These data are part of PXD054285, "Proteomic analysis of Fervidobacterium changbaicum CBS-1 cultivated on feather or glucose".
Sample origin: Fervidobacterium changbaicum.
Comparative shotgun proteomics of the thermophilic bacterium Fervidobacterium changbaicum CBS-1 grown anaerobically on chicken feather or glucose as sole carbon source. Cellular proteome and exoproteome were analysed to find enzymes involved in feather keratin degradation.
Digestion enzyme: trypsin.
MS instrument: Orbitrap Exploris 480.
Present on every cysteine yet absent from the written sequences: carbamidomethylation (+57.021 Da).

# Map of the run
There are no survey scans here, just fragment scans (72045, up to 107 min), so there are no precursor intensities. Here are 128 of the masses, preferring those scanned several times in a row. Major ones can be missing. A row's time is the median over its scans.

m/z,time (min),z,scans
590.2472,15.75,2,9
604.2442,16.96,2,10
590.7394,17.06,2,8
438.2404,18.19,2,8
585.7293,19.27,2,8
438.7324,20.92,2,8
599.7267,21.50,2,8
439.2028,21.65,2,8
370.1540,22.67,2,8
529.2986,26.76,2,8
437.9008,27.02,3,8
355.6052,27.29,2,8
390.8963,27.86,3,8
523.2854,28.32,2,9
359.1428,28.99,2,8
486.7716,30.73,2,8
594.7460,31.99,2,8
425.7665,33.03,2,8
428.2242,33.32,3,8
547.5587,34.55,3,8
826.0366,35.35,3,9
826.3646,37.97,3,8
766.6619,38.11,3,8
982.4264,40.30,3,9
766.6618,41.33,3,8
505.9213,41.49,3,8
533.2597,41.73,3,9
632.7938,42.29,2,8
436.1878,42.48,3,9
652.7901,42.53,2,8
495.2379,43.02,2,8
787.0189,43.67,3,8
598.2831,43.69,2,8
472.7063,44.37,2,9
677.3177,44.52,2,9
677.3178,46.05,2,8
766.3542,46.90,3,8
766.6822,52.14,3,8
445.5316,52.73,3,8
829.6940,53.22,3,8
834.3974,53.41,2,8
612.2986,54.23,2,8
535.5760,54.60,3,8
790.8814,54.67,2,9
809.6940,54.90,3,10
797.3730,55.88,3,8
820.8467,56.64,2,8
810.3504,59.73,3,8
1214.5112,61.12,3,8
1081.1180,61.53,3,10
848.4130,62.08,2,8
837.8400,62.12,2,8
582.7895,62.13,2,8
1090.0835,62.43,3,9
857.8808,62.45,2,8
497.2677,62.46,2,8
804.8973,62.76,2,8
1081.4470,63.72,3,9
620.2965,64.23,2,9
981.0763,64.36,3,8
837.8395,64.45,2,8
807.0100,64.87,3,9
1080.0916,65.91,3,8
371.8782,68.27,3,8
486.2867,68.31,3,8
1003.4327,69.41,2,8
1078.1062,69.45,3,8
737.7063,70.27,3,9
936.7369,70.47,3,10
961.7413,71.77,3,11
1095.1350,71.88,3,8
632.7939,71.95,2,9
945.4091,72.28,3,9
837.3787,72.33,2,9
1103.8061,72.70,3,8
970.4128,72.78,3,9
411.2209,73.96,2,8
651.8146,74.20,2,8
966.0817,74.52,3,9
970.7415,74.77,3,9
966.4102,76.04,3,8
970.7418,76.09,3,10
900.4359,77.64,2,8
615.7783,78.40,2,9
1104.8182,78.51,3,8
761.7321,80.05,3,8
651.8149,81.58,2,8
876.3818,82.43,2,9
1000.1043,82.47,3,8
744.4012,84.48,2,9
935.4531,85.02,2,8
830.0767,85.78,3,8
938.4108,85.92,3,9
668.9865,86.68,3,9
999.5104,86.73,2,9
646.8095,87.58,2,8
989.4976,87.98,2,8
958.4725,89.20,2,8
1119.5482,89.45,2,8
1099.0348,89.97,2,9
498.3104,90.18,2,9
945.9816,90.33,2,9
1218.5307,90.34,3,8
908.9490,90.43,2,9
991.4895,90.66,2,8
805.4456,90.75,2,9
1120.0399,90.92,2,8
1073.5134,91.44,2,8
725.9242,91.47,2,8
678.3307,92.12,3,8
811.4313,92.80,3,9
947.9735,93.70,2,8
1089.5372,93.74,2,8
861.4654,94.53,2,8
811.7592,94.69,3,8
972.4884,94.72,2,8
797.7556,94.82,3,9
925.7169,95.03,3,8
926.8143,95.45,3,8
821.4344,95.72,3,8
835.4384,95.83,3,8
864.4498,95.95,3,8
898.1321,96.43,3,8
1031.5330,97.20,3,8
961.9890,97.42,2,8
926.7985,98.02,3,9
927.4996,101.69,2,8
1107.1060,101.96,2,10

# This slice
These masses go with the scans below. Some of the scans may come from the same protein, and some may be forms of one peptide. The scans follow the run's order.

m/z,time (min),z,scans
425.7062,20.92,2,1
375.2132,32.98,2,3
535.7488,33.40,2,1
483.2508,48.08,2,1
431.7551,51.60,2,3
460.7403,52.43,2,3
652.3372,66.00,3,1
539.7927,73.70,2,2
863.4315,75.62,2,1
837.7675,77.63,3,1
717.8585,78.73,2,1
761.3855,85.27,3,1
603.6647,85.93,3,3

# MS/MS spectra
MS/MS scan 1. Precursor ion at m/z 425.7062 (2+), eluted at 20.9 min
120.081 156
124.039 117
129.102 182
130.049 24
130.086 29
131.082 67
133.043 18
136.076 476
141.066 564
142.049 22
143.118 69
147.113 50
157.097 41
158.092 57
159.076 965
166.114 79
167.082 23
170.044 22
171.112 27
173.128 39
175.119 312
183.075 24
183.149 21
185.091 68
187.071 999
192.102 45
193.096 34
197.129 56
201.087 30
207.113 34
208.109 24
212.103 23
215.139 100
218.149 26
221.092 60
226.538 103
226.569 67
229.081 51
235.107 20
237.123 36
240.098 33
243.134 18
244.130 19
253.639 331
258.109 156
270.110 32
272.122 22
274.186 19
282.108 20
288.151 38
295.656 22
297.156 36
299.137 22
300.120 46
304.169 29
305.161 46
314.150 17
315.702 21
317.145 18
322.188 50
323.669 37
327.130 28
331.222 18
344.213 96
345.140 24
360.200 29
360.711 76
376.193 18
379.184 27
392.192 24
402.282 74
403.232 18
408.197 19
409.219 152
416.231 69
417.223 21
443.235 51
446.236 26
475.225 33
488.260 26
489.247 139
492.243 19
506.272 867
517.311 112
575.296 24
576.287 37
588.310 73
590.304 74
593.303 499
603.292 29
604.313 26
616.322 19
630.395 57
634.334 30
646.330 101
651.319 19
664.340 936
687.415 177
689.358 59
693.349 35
Possible peptides:
  GEASPSFR | very high, 99%
Identified fragments: 120.081 (immonium F), 157.097 (internal SP-CO), 158.092 (y1-NH3), 159.076 (a2), 167.082 (internal SP-H2O), 175.119 (y1), 183.075 (internal EA-H2O), 185.091 (internal SP), 187.071 (b2), 201.087 (internal EA), 207.113 (internal SF-CO), 235.107 (internal SF), 240.098 (b3-H2O), 253.639 (y4++), 258.109 (b3), 272.122 (internal SPS), 288.151 (y5-H2O++), 297.156 (y5++), 305.161 (y2-NH3), 317.145 (a4), 322.188 (y2), 323.669 (y6-H2O++), 327.130 (b4-H2O), 345.140 (b4), 392.192 (y3-NH3), 409.219 (y3), 488.260 (y4-H2O), 489.247 (y4-NH3), 506.272 (y4), 575.296 (y5-H2O), 593.303 (y5), 646.330 (y6-H2O), 664.340 (y6)

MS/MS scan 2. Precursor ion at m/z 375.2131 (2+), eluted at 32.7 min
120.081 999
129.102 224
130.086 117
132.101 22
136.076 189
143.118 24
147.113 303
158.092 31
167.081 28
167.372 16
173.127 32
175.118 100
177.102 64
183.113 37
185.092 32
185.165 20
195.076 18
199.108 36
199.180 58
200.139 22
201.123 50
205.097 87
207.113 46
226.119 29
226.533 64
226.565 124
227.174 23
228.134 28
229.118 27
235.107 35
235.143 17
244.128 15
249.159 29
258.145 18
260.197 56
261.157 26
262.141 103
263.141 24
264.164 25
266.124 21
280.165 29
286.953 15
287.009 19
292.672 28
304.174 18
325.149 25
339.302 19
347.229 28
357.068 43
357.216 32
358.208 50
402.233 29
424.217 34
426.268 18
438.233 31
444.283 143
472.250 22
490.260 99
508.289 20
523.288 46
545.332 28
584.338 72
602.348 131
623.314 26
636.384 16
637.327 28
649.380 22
Possible peptides:
  FGTPSIK | very high, 99%
Identified fragments: 120.081 (immonium F), 129.102 (y1-H2O), 130.086 (y1-NH3), 147.113 (y1), 167.081 (internal PS-H2O), 173.127 (internal SI-CO), 177.102 (a2), 183.113 (internal SI-H2O), 185.092 (internal PS), 199.108 (internal TP), 201.123 (internal SI), 205.097 (b2), 260.197 (y2), 264.164 (y5-H2O++), 292.672 (y6-H2O++), 347.229 (y3), 426.268 (y4-H2O), 444.283 (y4), 545.332 (y5), 584.338 (y6-H2O), 602.348 (y6)

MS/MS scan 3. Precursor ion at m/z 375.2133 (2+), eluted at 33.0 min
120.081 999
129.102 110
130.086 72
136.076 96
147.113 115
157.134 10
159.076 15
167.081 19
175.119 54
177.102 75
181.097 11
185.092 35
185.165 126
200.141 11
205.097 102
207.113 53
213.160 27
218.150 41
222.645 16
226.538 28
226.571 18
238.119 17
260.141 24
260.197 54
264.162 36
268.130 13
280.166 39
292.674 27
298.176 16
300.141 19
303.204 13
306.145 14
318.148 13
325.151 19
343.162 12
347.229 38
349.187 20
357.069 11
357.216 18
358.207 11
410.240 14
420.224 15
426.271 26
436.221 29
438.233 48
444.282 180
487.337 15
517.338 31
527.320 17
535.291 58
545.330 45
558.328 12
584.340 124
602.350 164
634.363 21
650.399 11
The same precursor as scan 2 and at about the same time. The peaks in common include scan 2's b2, y1, y2, y3, y4, y5 and y6.
Possible peptides:
  FGTPSIK | very high, 99%
Identified fragments: 120.081 (immonium F), 129.102 (y1-H2O), 130.086 (y1-NH3), 147.113 (y1), 159.076 (internal GT), 167.081 (internal PS-H2O), 177.102 (a2), 185.092 (internal PS), 205.097 (b2), 222.645 (y4++), 260.197 (y2), 264.162 (y5-H2O++), 280.166 (internal PSI-H2O), 292.674 (y6-H2O++), 298.176 (internal PSI), 306.145 (b3), 343.162 (internal GTPS), 347.229 (y3), 426.271 (y4-H2O), 444.282 (y4), 527.320 (y5-H2O), 545.330 (y5), 584.340 (y6-H2O), 602.350 (y6)

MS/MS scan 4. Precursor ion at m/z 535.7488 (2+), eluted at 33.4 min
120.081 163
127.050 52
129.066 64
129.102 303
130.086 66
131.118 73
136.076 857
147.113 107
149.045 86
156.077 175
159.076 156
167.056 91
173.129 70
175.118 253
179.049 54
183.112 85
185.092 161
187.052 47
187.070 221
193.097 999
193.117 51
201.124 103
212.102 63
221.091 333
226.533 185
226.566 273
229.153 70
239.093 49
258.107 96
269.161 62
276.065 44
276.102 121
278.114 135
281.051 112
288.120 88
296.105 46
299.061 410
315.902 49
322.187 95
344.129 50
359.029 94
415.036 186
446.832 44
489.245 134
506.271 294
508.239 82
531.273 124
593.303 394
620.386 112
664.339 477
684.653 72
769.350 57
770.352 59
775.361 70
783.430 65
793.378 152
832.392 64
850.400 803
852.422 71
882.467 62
Relative to scan 1, the neutral mass is about 220.09 Da heavier. Recurring here: that scan's y1, y2, y4, y5 and y6.
Possible peptides:
  GYGEASPSFR | very high, 99%
Identified fragments: 120.081 (immonium F), 136.076 (immonium Y), 159.076 (internal AS), 175.118 (y1), 185.092 (internal SP), 187.070 (internal GE), 193.097 (a2), 221.091 (b2), 258.107 (internal GEA), 278.114 (b3), 288.120 (internal EAS), 322.187 (y2), 489.245 (y4-NH3), 506.271 (y4), 593.303 (y5), 664.339 (y6), 793.378 (y7), 832.392 (y8-H2O), 850.400 (y8)

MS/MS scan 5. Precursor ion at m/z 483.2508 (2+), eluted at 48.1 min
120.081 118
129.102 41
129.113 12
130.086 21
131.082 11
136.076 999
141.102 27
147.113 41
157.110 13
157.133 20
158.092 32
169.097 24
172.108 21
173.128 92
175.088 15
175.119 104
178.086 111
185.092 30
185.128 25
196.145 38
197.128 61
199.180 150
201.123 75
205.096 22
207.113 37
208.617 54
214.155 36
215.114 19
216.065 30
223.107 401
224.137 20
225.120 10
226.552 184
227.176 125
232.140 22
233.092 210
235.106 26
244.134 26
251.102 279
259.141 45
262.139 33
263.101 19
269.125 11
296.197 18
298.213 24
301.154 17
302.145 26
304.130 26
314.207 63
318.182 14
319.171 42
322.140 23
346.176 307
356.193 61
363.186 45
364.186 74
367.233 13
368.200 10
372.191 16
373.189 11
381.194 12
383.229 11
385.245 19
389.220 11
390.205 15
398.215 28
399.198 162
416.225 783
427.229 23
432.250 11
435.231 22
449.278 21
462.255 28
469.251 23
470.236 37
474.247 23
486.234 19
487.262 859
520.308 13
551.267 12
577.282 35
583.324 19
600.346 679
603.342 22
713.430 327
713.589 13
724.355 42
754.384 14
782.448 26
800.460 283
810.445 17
Possible peptides:
  QIFDVTDK | high, 90%
Identified fragments: 120.081 (immonium F), 129.102 (y1-H2O), 130.086 (y1-NH3), 147.113 (y1), 214.155 (a2), 224.137 (b2-H2O), 225.120 (b2-NH3), 262.139 (y2), 363.186 (y3), 372.191 (b3-NH3), 389.220 (b3), 462.255 (y4), 474.247 (p-H2O++), 486.234 (b4-H2O), 577.282 (y5), 724.355 (y6)
Probably co-isolated: YSLLAPSGR (2+, m/z 482.27): 175.119 (y1), 232.140 (y2), 251.102 (b2), 319.171 (y3), 364.186 (b3), 416.225 (y4), 487.262 (y5), 600.346 (y6), 713.430 (y7), 800.460 (y8)

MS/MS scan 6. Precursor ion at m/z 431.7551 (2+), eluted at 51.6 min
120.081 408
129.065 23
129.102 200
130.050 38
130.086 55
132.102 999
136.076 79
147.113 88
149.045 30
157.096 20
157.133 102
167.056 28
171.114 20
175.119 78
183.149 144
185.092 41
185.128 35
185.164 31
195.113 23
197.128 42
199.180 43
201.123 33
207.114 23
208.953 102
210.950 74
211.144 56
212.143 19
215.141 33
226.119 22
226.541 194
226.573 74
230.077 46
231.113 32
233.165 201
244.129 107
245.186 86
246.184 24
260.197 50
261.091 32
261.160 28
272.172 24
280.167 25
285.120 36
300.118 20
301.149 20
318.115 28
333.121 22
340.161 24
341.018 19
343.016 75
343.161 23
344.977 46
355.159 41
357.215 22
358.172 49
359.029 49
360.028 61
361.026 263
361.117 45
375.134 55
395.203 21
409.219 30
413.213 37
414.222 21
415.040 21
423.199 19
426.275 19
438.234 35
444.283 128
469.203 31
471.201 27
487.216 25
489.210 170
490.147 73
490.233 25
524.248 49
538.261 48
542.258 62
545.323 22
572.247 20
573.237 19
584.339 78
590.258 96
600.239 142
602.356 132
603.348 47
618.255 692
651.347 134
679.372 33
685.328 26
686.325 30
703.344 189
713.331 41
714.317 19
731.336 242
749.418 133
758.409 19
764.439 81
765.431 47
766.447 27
Relative to scan 3, the neutral mass is about 113.08 Da heavier. Recurring here: that scan's y1, y2, y4 and y6.
Possible peptides:
  LFGTPSIK | high, 90%
Identified fragments: 120.081 (immonium F), 129.102 (y1-H2O), 130.086 (y1-NH3), 147.113 (y1), 233.165 (a2), 260.197 (y2), 261.160 (b2), 426.275 (y4-H2O), 444.283 (y4), 584.339 (y6-H2O), 602.356 (y6), 749.418 (y7)

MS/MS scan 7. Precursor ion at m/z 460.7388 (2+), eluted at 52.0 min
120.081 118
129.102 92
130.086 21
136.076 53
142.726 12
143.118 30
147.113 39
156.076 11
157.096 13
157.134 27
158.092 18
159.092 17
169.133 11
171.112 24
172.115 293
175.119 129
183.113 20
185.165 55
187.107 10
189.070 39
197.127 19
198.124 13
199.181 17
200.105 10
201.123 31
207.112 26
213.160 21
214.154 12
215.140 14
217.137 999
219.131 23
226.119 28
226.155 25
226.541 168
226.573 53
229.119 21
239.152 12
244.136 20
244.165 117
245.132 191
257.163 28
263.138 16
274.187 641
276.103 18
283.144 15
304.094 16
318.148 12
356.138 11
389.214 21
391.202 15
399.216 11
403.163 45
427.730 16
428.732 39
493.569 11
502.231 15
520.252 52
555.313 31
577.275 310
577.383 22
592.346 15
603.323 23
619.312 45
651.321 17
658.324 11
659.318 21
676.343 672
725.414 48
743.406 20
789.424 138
Possible peptides:
  MIVGMDVR | very high, 99%
Identified fragments: 129.102 (internal VG-CO), 157.096 (internal VG), 158.092 (y1-NH3), 175.119 (y1), 185.165 (internal IV-CO), 189.070 (internal GM), 213.160 (internal IV), 217.137 (a2), 245.132 (b2), 257.163 (y2-NH3), 274.187 (y2), 304.094 (internal GMD), 389.214 (y3), 403.163 (internal VGMD), 520.252 (y4), 577.275 (y5), 659.318 (y6-NH3), 676.343 (y6), 789.424 (y7)

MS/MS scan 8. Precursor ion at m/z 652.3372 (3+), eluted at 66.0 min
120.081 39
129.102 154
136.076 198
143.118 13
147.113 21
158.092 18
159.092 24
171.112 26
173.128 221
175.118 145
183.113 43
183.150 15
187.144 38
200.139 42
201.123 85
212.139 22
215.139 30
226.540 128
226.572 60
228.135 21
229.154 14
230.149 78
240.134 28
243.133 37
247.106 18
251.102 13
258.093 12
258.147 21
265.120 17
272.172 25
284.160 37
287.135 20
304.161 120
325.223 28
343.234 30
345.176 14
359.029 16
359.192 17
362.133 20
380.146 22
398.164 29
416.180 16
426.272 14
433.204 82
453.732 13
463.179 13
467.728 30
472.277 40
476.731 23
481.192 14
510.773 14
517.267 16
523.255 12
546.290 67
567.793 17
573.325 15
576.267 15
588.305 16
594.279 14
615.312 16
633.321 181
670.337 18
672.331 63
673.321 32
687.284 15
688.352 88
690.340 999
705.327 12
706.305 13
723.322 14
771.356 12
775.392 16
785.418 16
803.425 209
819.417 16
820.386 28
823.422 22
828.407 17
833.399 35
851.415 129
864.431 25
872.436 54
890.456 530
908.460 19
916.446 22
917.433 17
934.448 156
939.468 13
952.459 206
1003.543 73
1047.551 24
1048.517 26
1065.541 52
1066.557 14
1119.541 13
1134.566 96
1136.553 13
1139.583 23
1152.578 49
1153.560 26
Possible peptides:
  TKIETDYTISIGSIEER | very high, 98%
Identified fragments: 136.076 (immonium Y), 143.118 (internal IG-CO), 158.092 (y1-NH3), 171.112 (internal IG), 173.128 (internal IS-CO), 175.118 (y1), 183.113 (internal IS-H2O), 187.144 (internal TI-CO), 201.123 (internal IS), 212.139 (b2-H2O), 215.139 (internal TI), 230.149 (b2), 243.133 (internal IE), 247.106 (internal YT-H2O), 265.120 (internal YT), 287.135 (y2-NH3), 304.161 (y2), 325.223 (b3-H2O), 343.234 (b3), 345.176 (internal SIGS), 362.133 (internal TDY-H2O), 380.146 (internal TDY), 416.180 (y3-NH3), 433.204 (y3), 467.728 (b8-H2O++), 472.277 (b4), 476.731 (b8++), 481.192 (internal TDYT), 546.290 (y4), 567.793 (b10-H2O++), 573.325 (b5), 615.312 (y5-H2O), 633.321 (y5), 670.337 (b6-H2O), 672.331 (y6-H2O), 673.321 (y6-NH3), 688.352 (b6), 690.340 (y6), 785.418 (y7-H2O), 803.425 (y7), 823.422 (a7), 833.399 (b7-H2O), 851.415 (b7), 890.456 (y8), 934.448 (b8-H2O), 952.459 (b8), 1003.543 (y9), 1048.517 (b9-NH3), 1065.541 (b9), 1134.566 (b10-H2O), 1152.578 (b10)

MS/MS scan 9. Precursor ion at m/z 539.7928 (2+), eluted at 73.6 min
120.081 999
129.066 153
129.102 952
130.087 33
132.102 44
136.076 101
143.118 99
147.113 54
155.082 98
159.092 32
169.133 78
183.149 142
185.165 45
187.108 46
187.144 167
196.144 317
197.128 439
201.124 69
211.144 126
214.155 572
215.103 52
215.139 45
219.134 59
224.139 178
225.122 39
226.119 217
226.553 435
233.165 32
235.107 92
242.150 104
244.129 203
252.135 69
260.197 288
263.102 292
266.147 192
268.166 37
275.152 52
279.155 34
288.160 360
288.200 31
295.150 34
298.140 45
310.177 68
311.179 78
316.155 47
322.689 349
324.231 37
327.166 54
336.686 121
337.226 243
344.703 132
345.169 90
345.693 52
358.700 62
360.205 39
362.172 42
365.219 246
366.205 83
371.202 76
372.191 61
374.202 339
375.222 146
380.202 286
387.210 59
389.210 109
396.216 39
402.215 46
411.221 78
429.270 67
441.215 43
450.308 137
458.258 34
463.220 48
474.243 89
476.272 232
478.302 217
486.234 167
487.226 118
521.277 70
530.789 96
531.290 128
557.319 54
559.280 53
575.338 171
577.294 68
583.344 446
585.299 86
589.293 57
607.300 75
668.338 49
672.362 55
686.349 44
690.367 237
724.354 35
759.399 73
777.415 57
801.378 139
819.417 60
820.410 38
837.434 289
Compared with scan 5, this peptide measures about 113.08 Da heavier. Moved by the same mass: that scan's y1 to 260.197 (y2 here), y2 to 375.222 (y3 here), y3 to 476.272 (y4 here), y4 to 575.338 (y5 here), y5 to 690.367 (y6 here).
Possible peptides:
  QIFDVTDKL | very high, 99%
Identified fragments: 120.081 (immonium F), 132.102 (y1), 214.155 (a2), 224.139 (b2-H2O), 225.122 (b2-NH3), 242.150 (b2), 260.197 (y2), 336.686 (y6-H2O++), 345.693 (y6++), 362.172 (internal FDV), 371.202 (b3-H2O), 372.191 (b3-NH3), 375.222 (y3), 458.258 (y4-H2O), 463.220 (internal FDVT), 474.243 (b8++), 476.272 (y4), 486.234 (b4-H2O), 487.226 (b4-NH3), 530.789 (p-H2O++), 531.290 (p-H2O++ 13C), 575.338 (y5), 585.299 (b5-H2O), 672.362 (y6-H2O), 686.349 (b6-H2O), 690.367 (y6), 801.378 (b7-H2O), 819.417 (y7-H2O), 820.410 (y7-NH3), 837.434 (y7)

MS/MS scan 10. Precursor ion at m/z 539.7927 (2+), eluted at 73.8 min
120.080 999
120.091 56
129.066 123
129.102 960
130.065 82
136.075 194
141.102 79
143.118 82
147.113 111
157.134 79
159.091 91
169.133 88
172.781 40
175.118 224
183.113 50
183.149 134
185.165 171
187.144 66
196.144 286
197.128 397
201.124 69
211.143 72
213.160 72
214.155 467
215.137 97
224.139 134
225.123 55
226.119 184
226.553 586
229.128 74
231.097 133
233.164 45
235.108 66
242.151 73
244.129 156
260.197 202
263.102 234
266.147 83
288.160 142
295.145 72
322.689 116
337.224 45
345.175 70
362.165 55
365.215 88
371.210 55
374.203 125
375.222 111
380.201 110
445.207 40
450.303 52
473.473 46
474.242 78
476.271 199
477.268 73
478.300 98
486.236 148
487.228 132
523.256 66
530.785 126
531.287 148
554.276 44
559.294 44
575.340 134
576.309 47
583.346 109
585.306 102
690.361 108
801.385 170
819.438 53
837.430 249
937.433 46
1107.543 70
The same precursor as scan 9 and at about the same time. Recurring here: that scan's b2, b8++, y2, y3, y4, y5, y6 and y7.
Possible peptides:
  QIFDVTDKL | very high, 99%
Identified fragments: 120.080 (immonium F), 214.155 (a2), 224.139 (b2-H2O), 225.123 (b2-NH3), 242.151 (b2), 260.197 (y2), 345.175 (internal TDK), 371.210 (b3-H2O), 375.222 (y3), 474.242 (b8++), 476.271 (y4), 486.236 (b4-H2O), 530.785 (p-H2O++), 531.287 (p-NH3++), 575.340 (y5), 585.306 (b5-H2O), 690.361 (y6), 801.385 (b7-H2O), 837.430 (y7)

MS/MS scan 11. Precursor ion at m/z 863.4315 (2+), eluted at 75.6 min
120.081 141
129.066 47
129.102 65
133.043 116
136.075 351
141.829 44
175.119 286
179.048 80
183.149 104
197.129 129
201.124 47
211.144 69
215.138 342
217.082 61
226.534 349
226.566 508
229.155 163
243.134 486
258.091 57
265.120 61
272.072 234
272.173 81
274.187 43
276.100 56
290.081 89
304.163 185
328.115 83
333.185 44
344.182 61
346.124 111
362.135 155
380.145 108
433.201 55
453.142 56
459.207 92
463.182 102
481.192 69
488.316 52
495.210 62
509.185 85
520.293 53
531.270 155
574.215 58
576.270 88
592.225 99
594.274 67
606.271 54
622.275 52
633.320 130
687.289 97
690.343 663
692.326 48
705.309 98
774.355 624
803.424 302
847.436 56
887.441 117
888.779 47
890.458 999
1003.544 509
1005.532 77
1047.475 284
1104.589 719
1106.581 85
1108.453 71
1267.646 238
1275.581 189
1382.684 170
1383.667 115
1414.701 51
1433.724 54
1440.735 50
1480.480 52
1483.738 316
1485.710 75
Relative to scan 8, the neutral mass is about 229.14 Da lighter. Recurring here: scan 8's y1, y2, y3, y5, y6, y7, y8 and y9. Shifted by that mass: scan 8's b4 to 243.134 (b2 here), b5 to 344.182 (b3 here), b6 to 459.207 (b4 here), b7 to 622.275 (b5 here).
Possible peptides:
  IETDYTISIGSIEER | very high, 99%
Identified fragments: 136.075 (immonium Y), 175.119 (y1), 201.124 (internal IS), 215.138 (a2), 217.082 (internal TD), 243.134 (b2), 265.120 (internal YT), 304.163 (y2), 328.115 (internal ETD-H2O), 344.182 (b3), 346.124 (internal ETD), 362.135 (internal TDY-H2O), 380.145 (internal TDY), 433.201 (y3), 459.207 (b4), 481.192 (internal TDYT), 509.185 (internal ETDY), 594.274 (a5), 622.275 (b5), 633.320 (y5), 690.343 (y6), 705.309 (b6-H2O), 803.424 (y7), 890.458 (y8), 1003.544 (y9), 1104.589 (y10), 1267.646 (y11), 1382.684 (y12), 1483.738 (y13)

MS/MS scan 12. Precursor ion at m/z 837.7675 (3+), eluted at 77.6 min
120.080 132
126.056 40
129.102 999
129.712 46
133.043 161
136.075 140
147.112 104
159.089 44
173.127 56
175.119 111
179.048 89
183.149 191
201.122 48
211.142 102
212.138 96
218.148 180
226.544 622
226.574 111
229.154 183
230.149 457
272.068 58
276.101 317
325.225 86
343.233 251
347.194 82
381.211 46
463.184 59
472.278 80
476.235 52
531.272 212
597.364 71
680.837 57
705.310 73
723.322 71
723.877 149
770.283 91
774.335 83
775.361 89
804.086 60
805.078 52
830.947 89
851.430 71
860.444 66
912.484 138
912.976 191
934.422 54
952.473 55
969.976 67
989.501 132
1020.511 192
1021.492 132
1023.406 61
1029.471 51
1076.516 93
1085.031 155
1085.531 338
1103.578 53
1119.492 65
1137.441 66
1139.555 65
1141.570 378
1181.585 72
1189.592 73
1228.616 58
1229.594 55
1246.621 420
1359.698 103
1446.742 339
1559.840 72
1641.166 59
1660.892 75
Compared with scan 8, the neutral mass is about 556.29 Da heavier. Shared peaks include that scan's b2, b3, b4, b7 and b8. Moved by the same mass: that scan's y2 to 860.444 (y7 here), y3 to 989.501 (y8 here), y5 to 1189.592 (y10 here), y6 to 1246.621 (y11 here), y7 to 1359.698 (y12 here).
Possible peptides:
  TKIETDYTISIGSIEERVEEAK | very high, 99%
Identified fragments: 129.102 (y1-H2O), 136.075 (immonium Y), 147.112 (y1), 201.122 (y2-NH3), 212.138 (b2-H2O), 218.148 (y2), 230.149 (b2), 325.225 (b3-H2O), 343.233 (b3), 347.194 (y3), 472.278 (b4), 476.235 (y4), 723.877 (y13++), 804.086 (y21+++), 830.947 (y15++), 851.430 (b7), 860.444 (y7), 912.484 (y16++), 952.473 (b8), 969.976 (y17++), 989.501 (y8), 1020.511 (y18++), 1076.516 (y19-NH3++), 1085.031 (y19++), 1085.531 (y9-NH3), 1141.570 (y20++), 1189.592 (y10), 1228.616 (y11-H2O), 1229.594 (y11-NH3), 1246.621 (y11), 1359.698 (y12), 1446.742 (y13), 1559.840 (y14), 1660.892 (y15)

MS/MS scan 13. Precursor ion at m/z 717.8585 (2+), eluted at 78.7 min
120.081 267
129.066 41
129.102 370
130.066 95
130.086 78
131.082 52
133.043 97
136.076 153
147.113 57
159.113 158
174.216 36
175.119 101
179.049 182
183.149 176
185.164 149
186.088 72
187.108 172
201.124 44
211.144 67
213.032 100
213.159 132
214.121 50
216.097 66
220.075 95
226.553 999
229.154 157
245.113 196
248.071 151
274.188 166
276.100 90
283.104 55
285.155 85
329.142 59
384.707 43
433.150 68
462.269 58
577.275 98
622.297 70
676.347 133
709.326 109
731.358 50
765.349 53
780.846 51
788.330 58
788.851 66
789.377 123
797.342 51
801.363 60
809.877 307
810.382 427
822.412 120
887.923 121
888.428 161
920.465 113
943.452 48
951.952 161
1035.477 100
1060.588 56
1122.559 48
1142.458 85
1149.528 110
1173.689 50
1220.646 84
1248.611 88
Against scan 7, the neutral mass is about 514.24 Da heavier. The peaks in common include scan 7's y1, y2, y5 and y6.
Possible peptides:
  SVVNDMIVGMDVR | very high, 99%
Identified fragments: 159.113 (a2), 175.119 (y1), 187.108 (b2), 274.188 (y2), 577.275 (y5), 676.347 (y6), 920.465 (y8), 1035.477 (y9), 1149.528 (y10), 1248.611 (y11)

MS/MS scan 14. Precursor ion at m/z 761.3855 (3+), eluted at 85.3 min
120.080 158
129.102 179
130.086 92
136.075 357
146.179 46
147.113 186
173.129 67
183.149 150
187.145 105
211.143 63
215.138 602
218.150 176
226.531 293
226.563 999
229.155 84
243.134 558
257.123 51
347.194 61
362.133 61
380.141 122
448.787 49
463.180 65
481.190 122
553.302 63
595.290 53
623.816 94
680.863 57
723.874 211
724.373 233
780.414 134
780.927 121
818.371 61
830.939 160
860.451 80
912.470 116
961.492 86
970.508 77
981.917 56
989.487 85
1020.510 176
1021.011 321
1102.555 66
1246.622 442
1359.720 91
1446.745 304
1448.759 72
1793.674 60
Against scan 12, this peptide measures about 229.15 Da lighter. Recurring here: scan 12's y8, y11, y12, y13, y13++, y15++, y16++ and y18++. Moved by the same mass: scan 12's b4 to 243.134 (b2 here).
Possible peptides:
  IETDYTISIGSIEERVEEAK | very high, 99%
Identified fragments: 129.102 (y1-H2O), 130.086 (y1-NH3), 136.075 (immonium Y), 147.113 (y1), 215.138 (a2), 218.150 (y2), 243.134 (b2), 347.194 (y3), 362.133 (internal TDY-H2O), 380.141 (internal TDY), 481.190 (internal TDYT), 623.816 (y11++), 723.874 (y13++), 724.373 (y13++ 13C), 780.414 (y14++), 830.939 (y15++), 860.451 (y7), 912.470 (y16++), 989.487 (y8), 1020.510 (y18++), 1021.011 (y18++ 13C), 1246.622 (y11), 1359.720 (y12), 1446.745 (y13)

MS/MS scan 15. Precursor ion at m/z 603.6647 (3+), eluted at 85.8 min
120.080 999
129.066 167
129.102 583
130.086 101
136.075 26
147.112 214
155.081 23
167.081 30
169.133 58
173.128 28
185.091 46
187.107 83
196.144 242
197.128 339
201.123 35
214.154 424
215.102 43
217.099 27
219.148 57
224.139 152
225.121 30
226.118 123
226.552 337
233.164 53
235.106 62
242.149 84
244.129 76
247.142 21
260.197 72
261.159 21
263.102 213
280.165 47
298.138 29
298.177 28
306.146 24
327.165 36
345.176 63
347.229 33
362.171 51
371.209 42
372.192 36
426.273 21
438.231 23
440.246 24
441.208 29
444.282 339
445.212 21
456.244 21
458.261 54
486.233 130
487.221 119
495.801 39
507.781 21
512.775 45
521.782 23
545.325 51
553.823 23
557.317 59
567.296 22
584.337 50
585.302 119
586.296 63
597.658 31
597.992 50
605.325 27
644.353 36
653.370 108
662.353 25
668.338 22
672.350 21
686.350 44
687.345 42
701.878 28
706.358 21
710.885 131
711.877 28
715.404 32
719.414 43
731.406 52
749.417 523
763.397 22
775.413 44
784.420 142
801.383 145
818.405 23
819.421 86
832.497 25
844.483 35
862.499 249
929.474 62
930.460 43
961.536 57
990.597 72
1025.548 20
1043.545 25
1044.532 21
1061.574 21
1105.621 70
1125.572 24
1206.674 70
Relative to scan 9, this peptide measures about 730.40 Da heavier. The peaks in common include that scan's b2. Moved by the same mass, divided by the ion's charge: that scan's y1 to 862.499 (y8 here), y2 to 990.597 (y9 here), y3 to 1105.621 (y10 here), y4 to 1206.674 (y11 here), y6++ to 710.885 (y13++ here).
Possible peptides:
  QIFDVTDKLFGTPSIK | very high, 99%
Identified fragments: 120.080 (immonium F), 129.102 (y1-H2O), 130.086 (y1-NH3), 147.112 (y1), 167.081 (internal PS-H2O), 173.128 (internal VT-CO), 185.091 (internal PS), 187.107 (internal DV-CO), 201.123 (internal VT), 214.154 (a2), 215.102 (internal DV), 224.139 (b2-H2O), 225.121 (b2-NH3), 233.164 (internal IF-CO), 235.106 (internal FD-CO), 242.149 (b2), 244.129 (internal DK), 260.197 (y2), 261.159 (internal IF), 263.102 (internal FD), 280.165 (internal PSI-H2O), 298.177 (internal PSI), 306.146 (internal FGT), 327.165 (internal TDK-H2O), 345.176 (internal TDK), 347.229 (y3), 362.171 (internal FDV), 371.209 (b3-H2O), 372.192 (b3-NH3), 426.273 (y4-H2O), 444.282 (y4), 458.261 (internal TDKL), 486.233 (b4-H2O), 487.221 (b4-NH3), 495.801 (y9++), 521.782 (b9-H2O++), 545.325 (y5), 584.337 (y6-H2O), 585.302 (b5-H2O), 597.658 (p-H2O+++), 597.992 (p-NH3+++), 653.370 (y12++), 686.350 (b6-H2O), 701.878 (y13-H2O++), 710.885 (y13++), 731.406 (y7-H2O), 749.417 (y7), 784.420 (y14++), 801.383 (b7-H2O), 844.483 (y8-H2O), 862.499 (y8), 929.474 (b8-H2O), 930.460 (b8-NH3), 990.597 (y9), 1043.545 (b9-NH3), 1105.621 (y10), 1206.674 (y11)

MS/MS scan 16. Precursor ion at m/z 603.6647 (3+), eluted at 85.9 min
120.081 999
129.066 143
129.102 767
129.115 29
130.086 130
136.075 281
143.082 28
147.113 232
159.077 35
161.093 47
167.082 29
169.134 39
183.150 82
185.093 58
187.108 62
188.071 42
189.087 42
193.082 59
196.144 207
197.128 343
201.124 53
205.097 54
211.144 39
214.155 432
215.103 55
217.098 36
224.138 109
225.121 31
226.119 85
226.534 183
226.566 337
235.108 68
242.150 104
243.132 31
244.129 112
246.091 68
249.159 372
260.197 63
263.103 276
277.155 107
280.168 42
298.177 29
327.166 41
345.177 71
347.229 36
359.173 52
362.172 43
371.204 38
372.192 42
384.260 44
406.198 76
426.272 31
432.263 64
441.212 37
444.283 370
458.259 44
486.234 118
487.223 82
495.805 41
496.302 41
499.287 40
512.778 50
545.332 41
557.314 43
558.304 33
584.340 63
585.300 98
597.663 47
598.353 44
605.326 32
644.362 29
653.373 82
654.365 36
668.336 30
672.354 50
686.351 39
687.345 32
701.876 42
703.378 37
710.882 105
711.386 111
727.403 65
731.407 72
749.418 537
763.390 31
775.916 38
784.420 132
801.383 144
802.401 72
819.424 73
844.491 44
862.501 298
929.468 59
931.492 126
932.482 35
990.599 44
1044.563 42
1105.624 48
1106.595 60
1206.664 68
The same precursor as scan 15 and at about the same time. Shared peaks include scan 15's y8, y9, y9++, y10, y11, y12++, y13++ and y14++.
Possible peptides:
  QIFDVTDKLFGTPSIK | very high, 99%
Identified fragments: 120.081 (immonium F), 129.102 (y1-H2O), 130.086 (y1-NH3), 147.113 (y1), 159.077 (internal GT), 167.082 (internal PS-H2O), 185.093 (internal PS), 187.108 (internal DV-CO), 201.124 (internal VT), 205.097 (internal FG), 214.155 (a2), 215.103 (internal DV), 224.138 (b2-H2O), 225.121 (b2-NH3), 235.108 (internal FD-CO), 242.150 (b2), 244.129 (internal DK), 260.197 (y2), 263.103 (internal FD), 298.177 (internal PSI), 327.166 (internal TDK-H2O), 345.177 (internal TDK), 347.229 (y3), 362.172 (internal FDV), 371.204 (b3-H2O), 372.192 (b3-NH3), 426.272 (y4-H2O), 444.283 (y4), 458.259 (internal TDKL), 486.234 (b4-H2O), 487.223 (b4-NH3), 495.805 (y9++), 496.302 (y9++ 13C), 545.332 (y5), 584.340 (y6-H2O), 585.300 (b5-H2O), 597.663 (p-H2O+++), 644.362 (y12-H2O++), 653.373 (y12++), 686.351 (b6-H2O), 701.876 (y13-H2O++), 710.882 (y13++), 711.386 (y13++ 13C), 731.407 (y7-H2O), 749.418 (y7), 775.916 (y14-NH3++), 784.420 (y14++), 801.383 (b7-H2O), 844.491 (y8-H2O), 862.501 (y8), 929.468 (b8-H2O), 990.599 (y9), 1105.624 (y10), 1206.664 (y11)

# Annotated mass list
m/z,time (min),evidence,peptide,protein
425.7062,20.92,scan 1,GEASPSFR,Dipeptide epimerase (A0ABX5QT33)
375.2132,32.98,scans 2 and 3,FGTPSIK,Dipeptide epimerase (A0ABX5QT33)
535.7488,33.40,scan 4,GYGEASPSFR,Dipeptide epimerase (A0ABX5QT33)
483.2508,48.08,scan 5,QIFDVTDK,Dipeptide epimerase (A0ABX5QT33)
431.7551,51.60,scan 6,LFGTPSIK,Dipeptide epimerase (A0ABX5QT33)
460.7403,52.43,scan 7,MIVGMDVR,Dipeptide epimerase (A0ABX5QT33)
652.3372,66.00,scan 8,TKIETDYTISIGSIEER,Dipeptide epimerase (A0ABX5QT33)
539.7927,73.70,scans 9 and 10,QIFDVTDKL,Dipeptide epimerase (A0ABX5QT33)
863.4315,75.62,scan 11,IETDYTISIGSIEER,Dipeptide epimerase (A0ABX5QT33)
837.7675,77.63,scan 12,TKIETDYTISIGSIEERVEEAK,Dipeptide epimerase (A0ABX5QT33)
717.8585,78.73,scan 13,SVVNDMIVGMDVR,Dipeptide epimerase (A0ABX5QT33)
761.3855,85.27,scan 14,IETDYTISIGSIEERVEEAK,Dipeptide epimerase (A0ABX5QT33)
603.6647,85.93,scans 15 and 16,QIFDVTDKLFGTPSIK,Dipeptide epimerase (A0ABX5QT33)

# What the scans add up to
- Scans 1, 2, 3, 4, 5, 6, 7, 8, 9, 10, 11, 12, 13, 14, 15 and 16: 13 peptides of Dipeptide epimerase (CBS1_07575, A0ABX5QT33). These scans cover residues 45-54, 68-80, 84-99 and 127-148 of its 342 residues.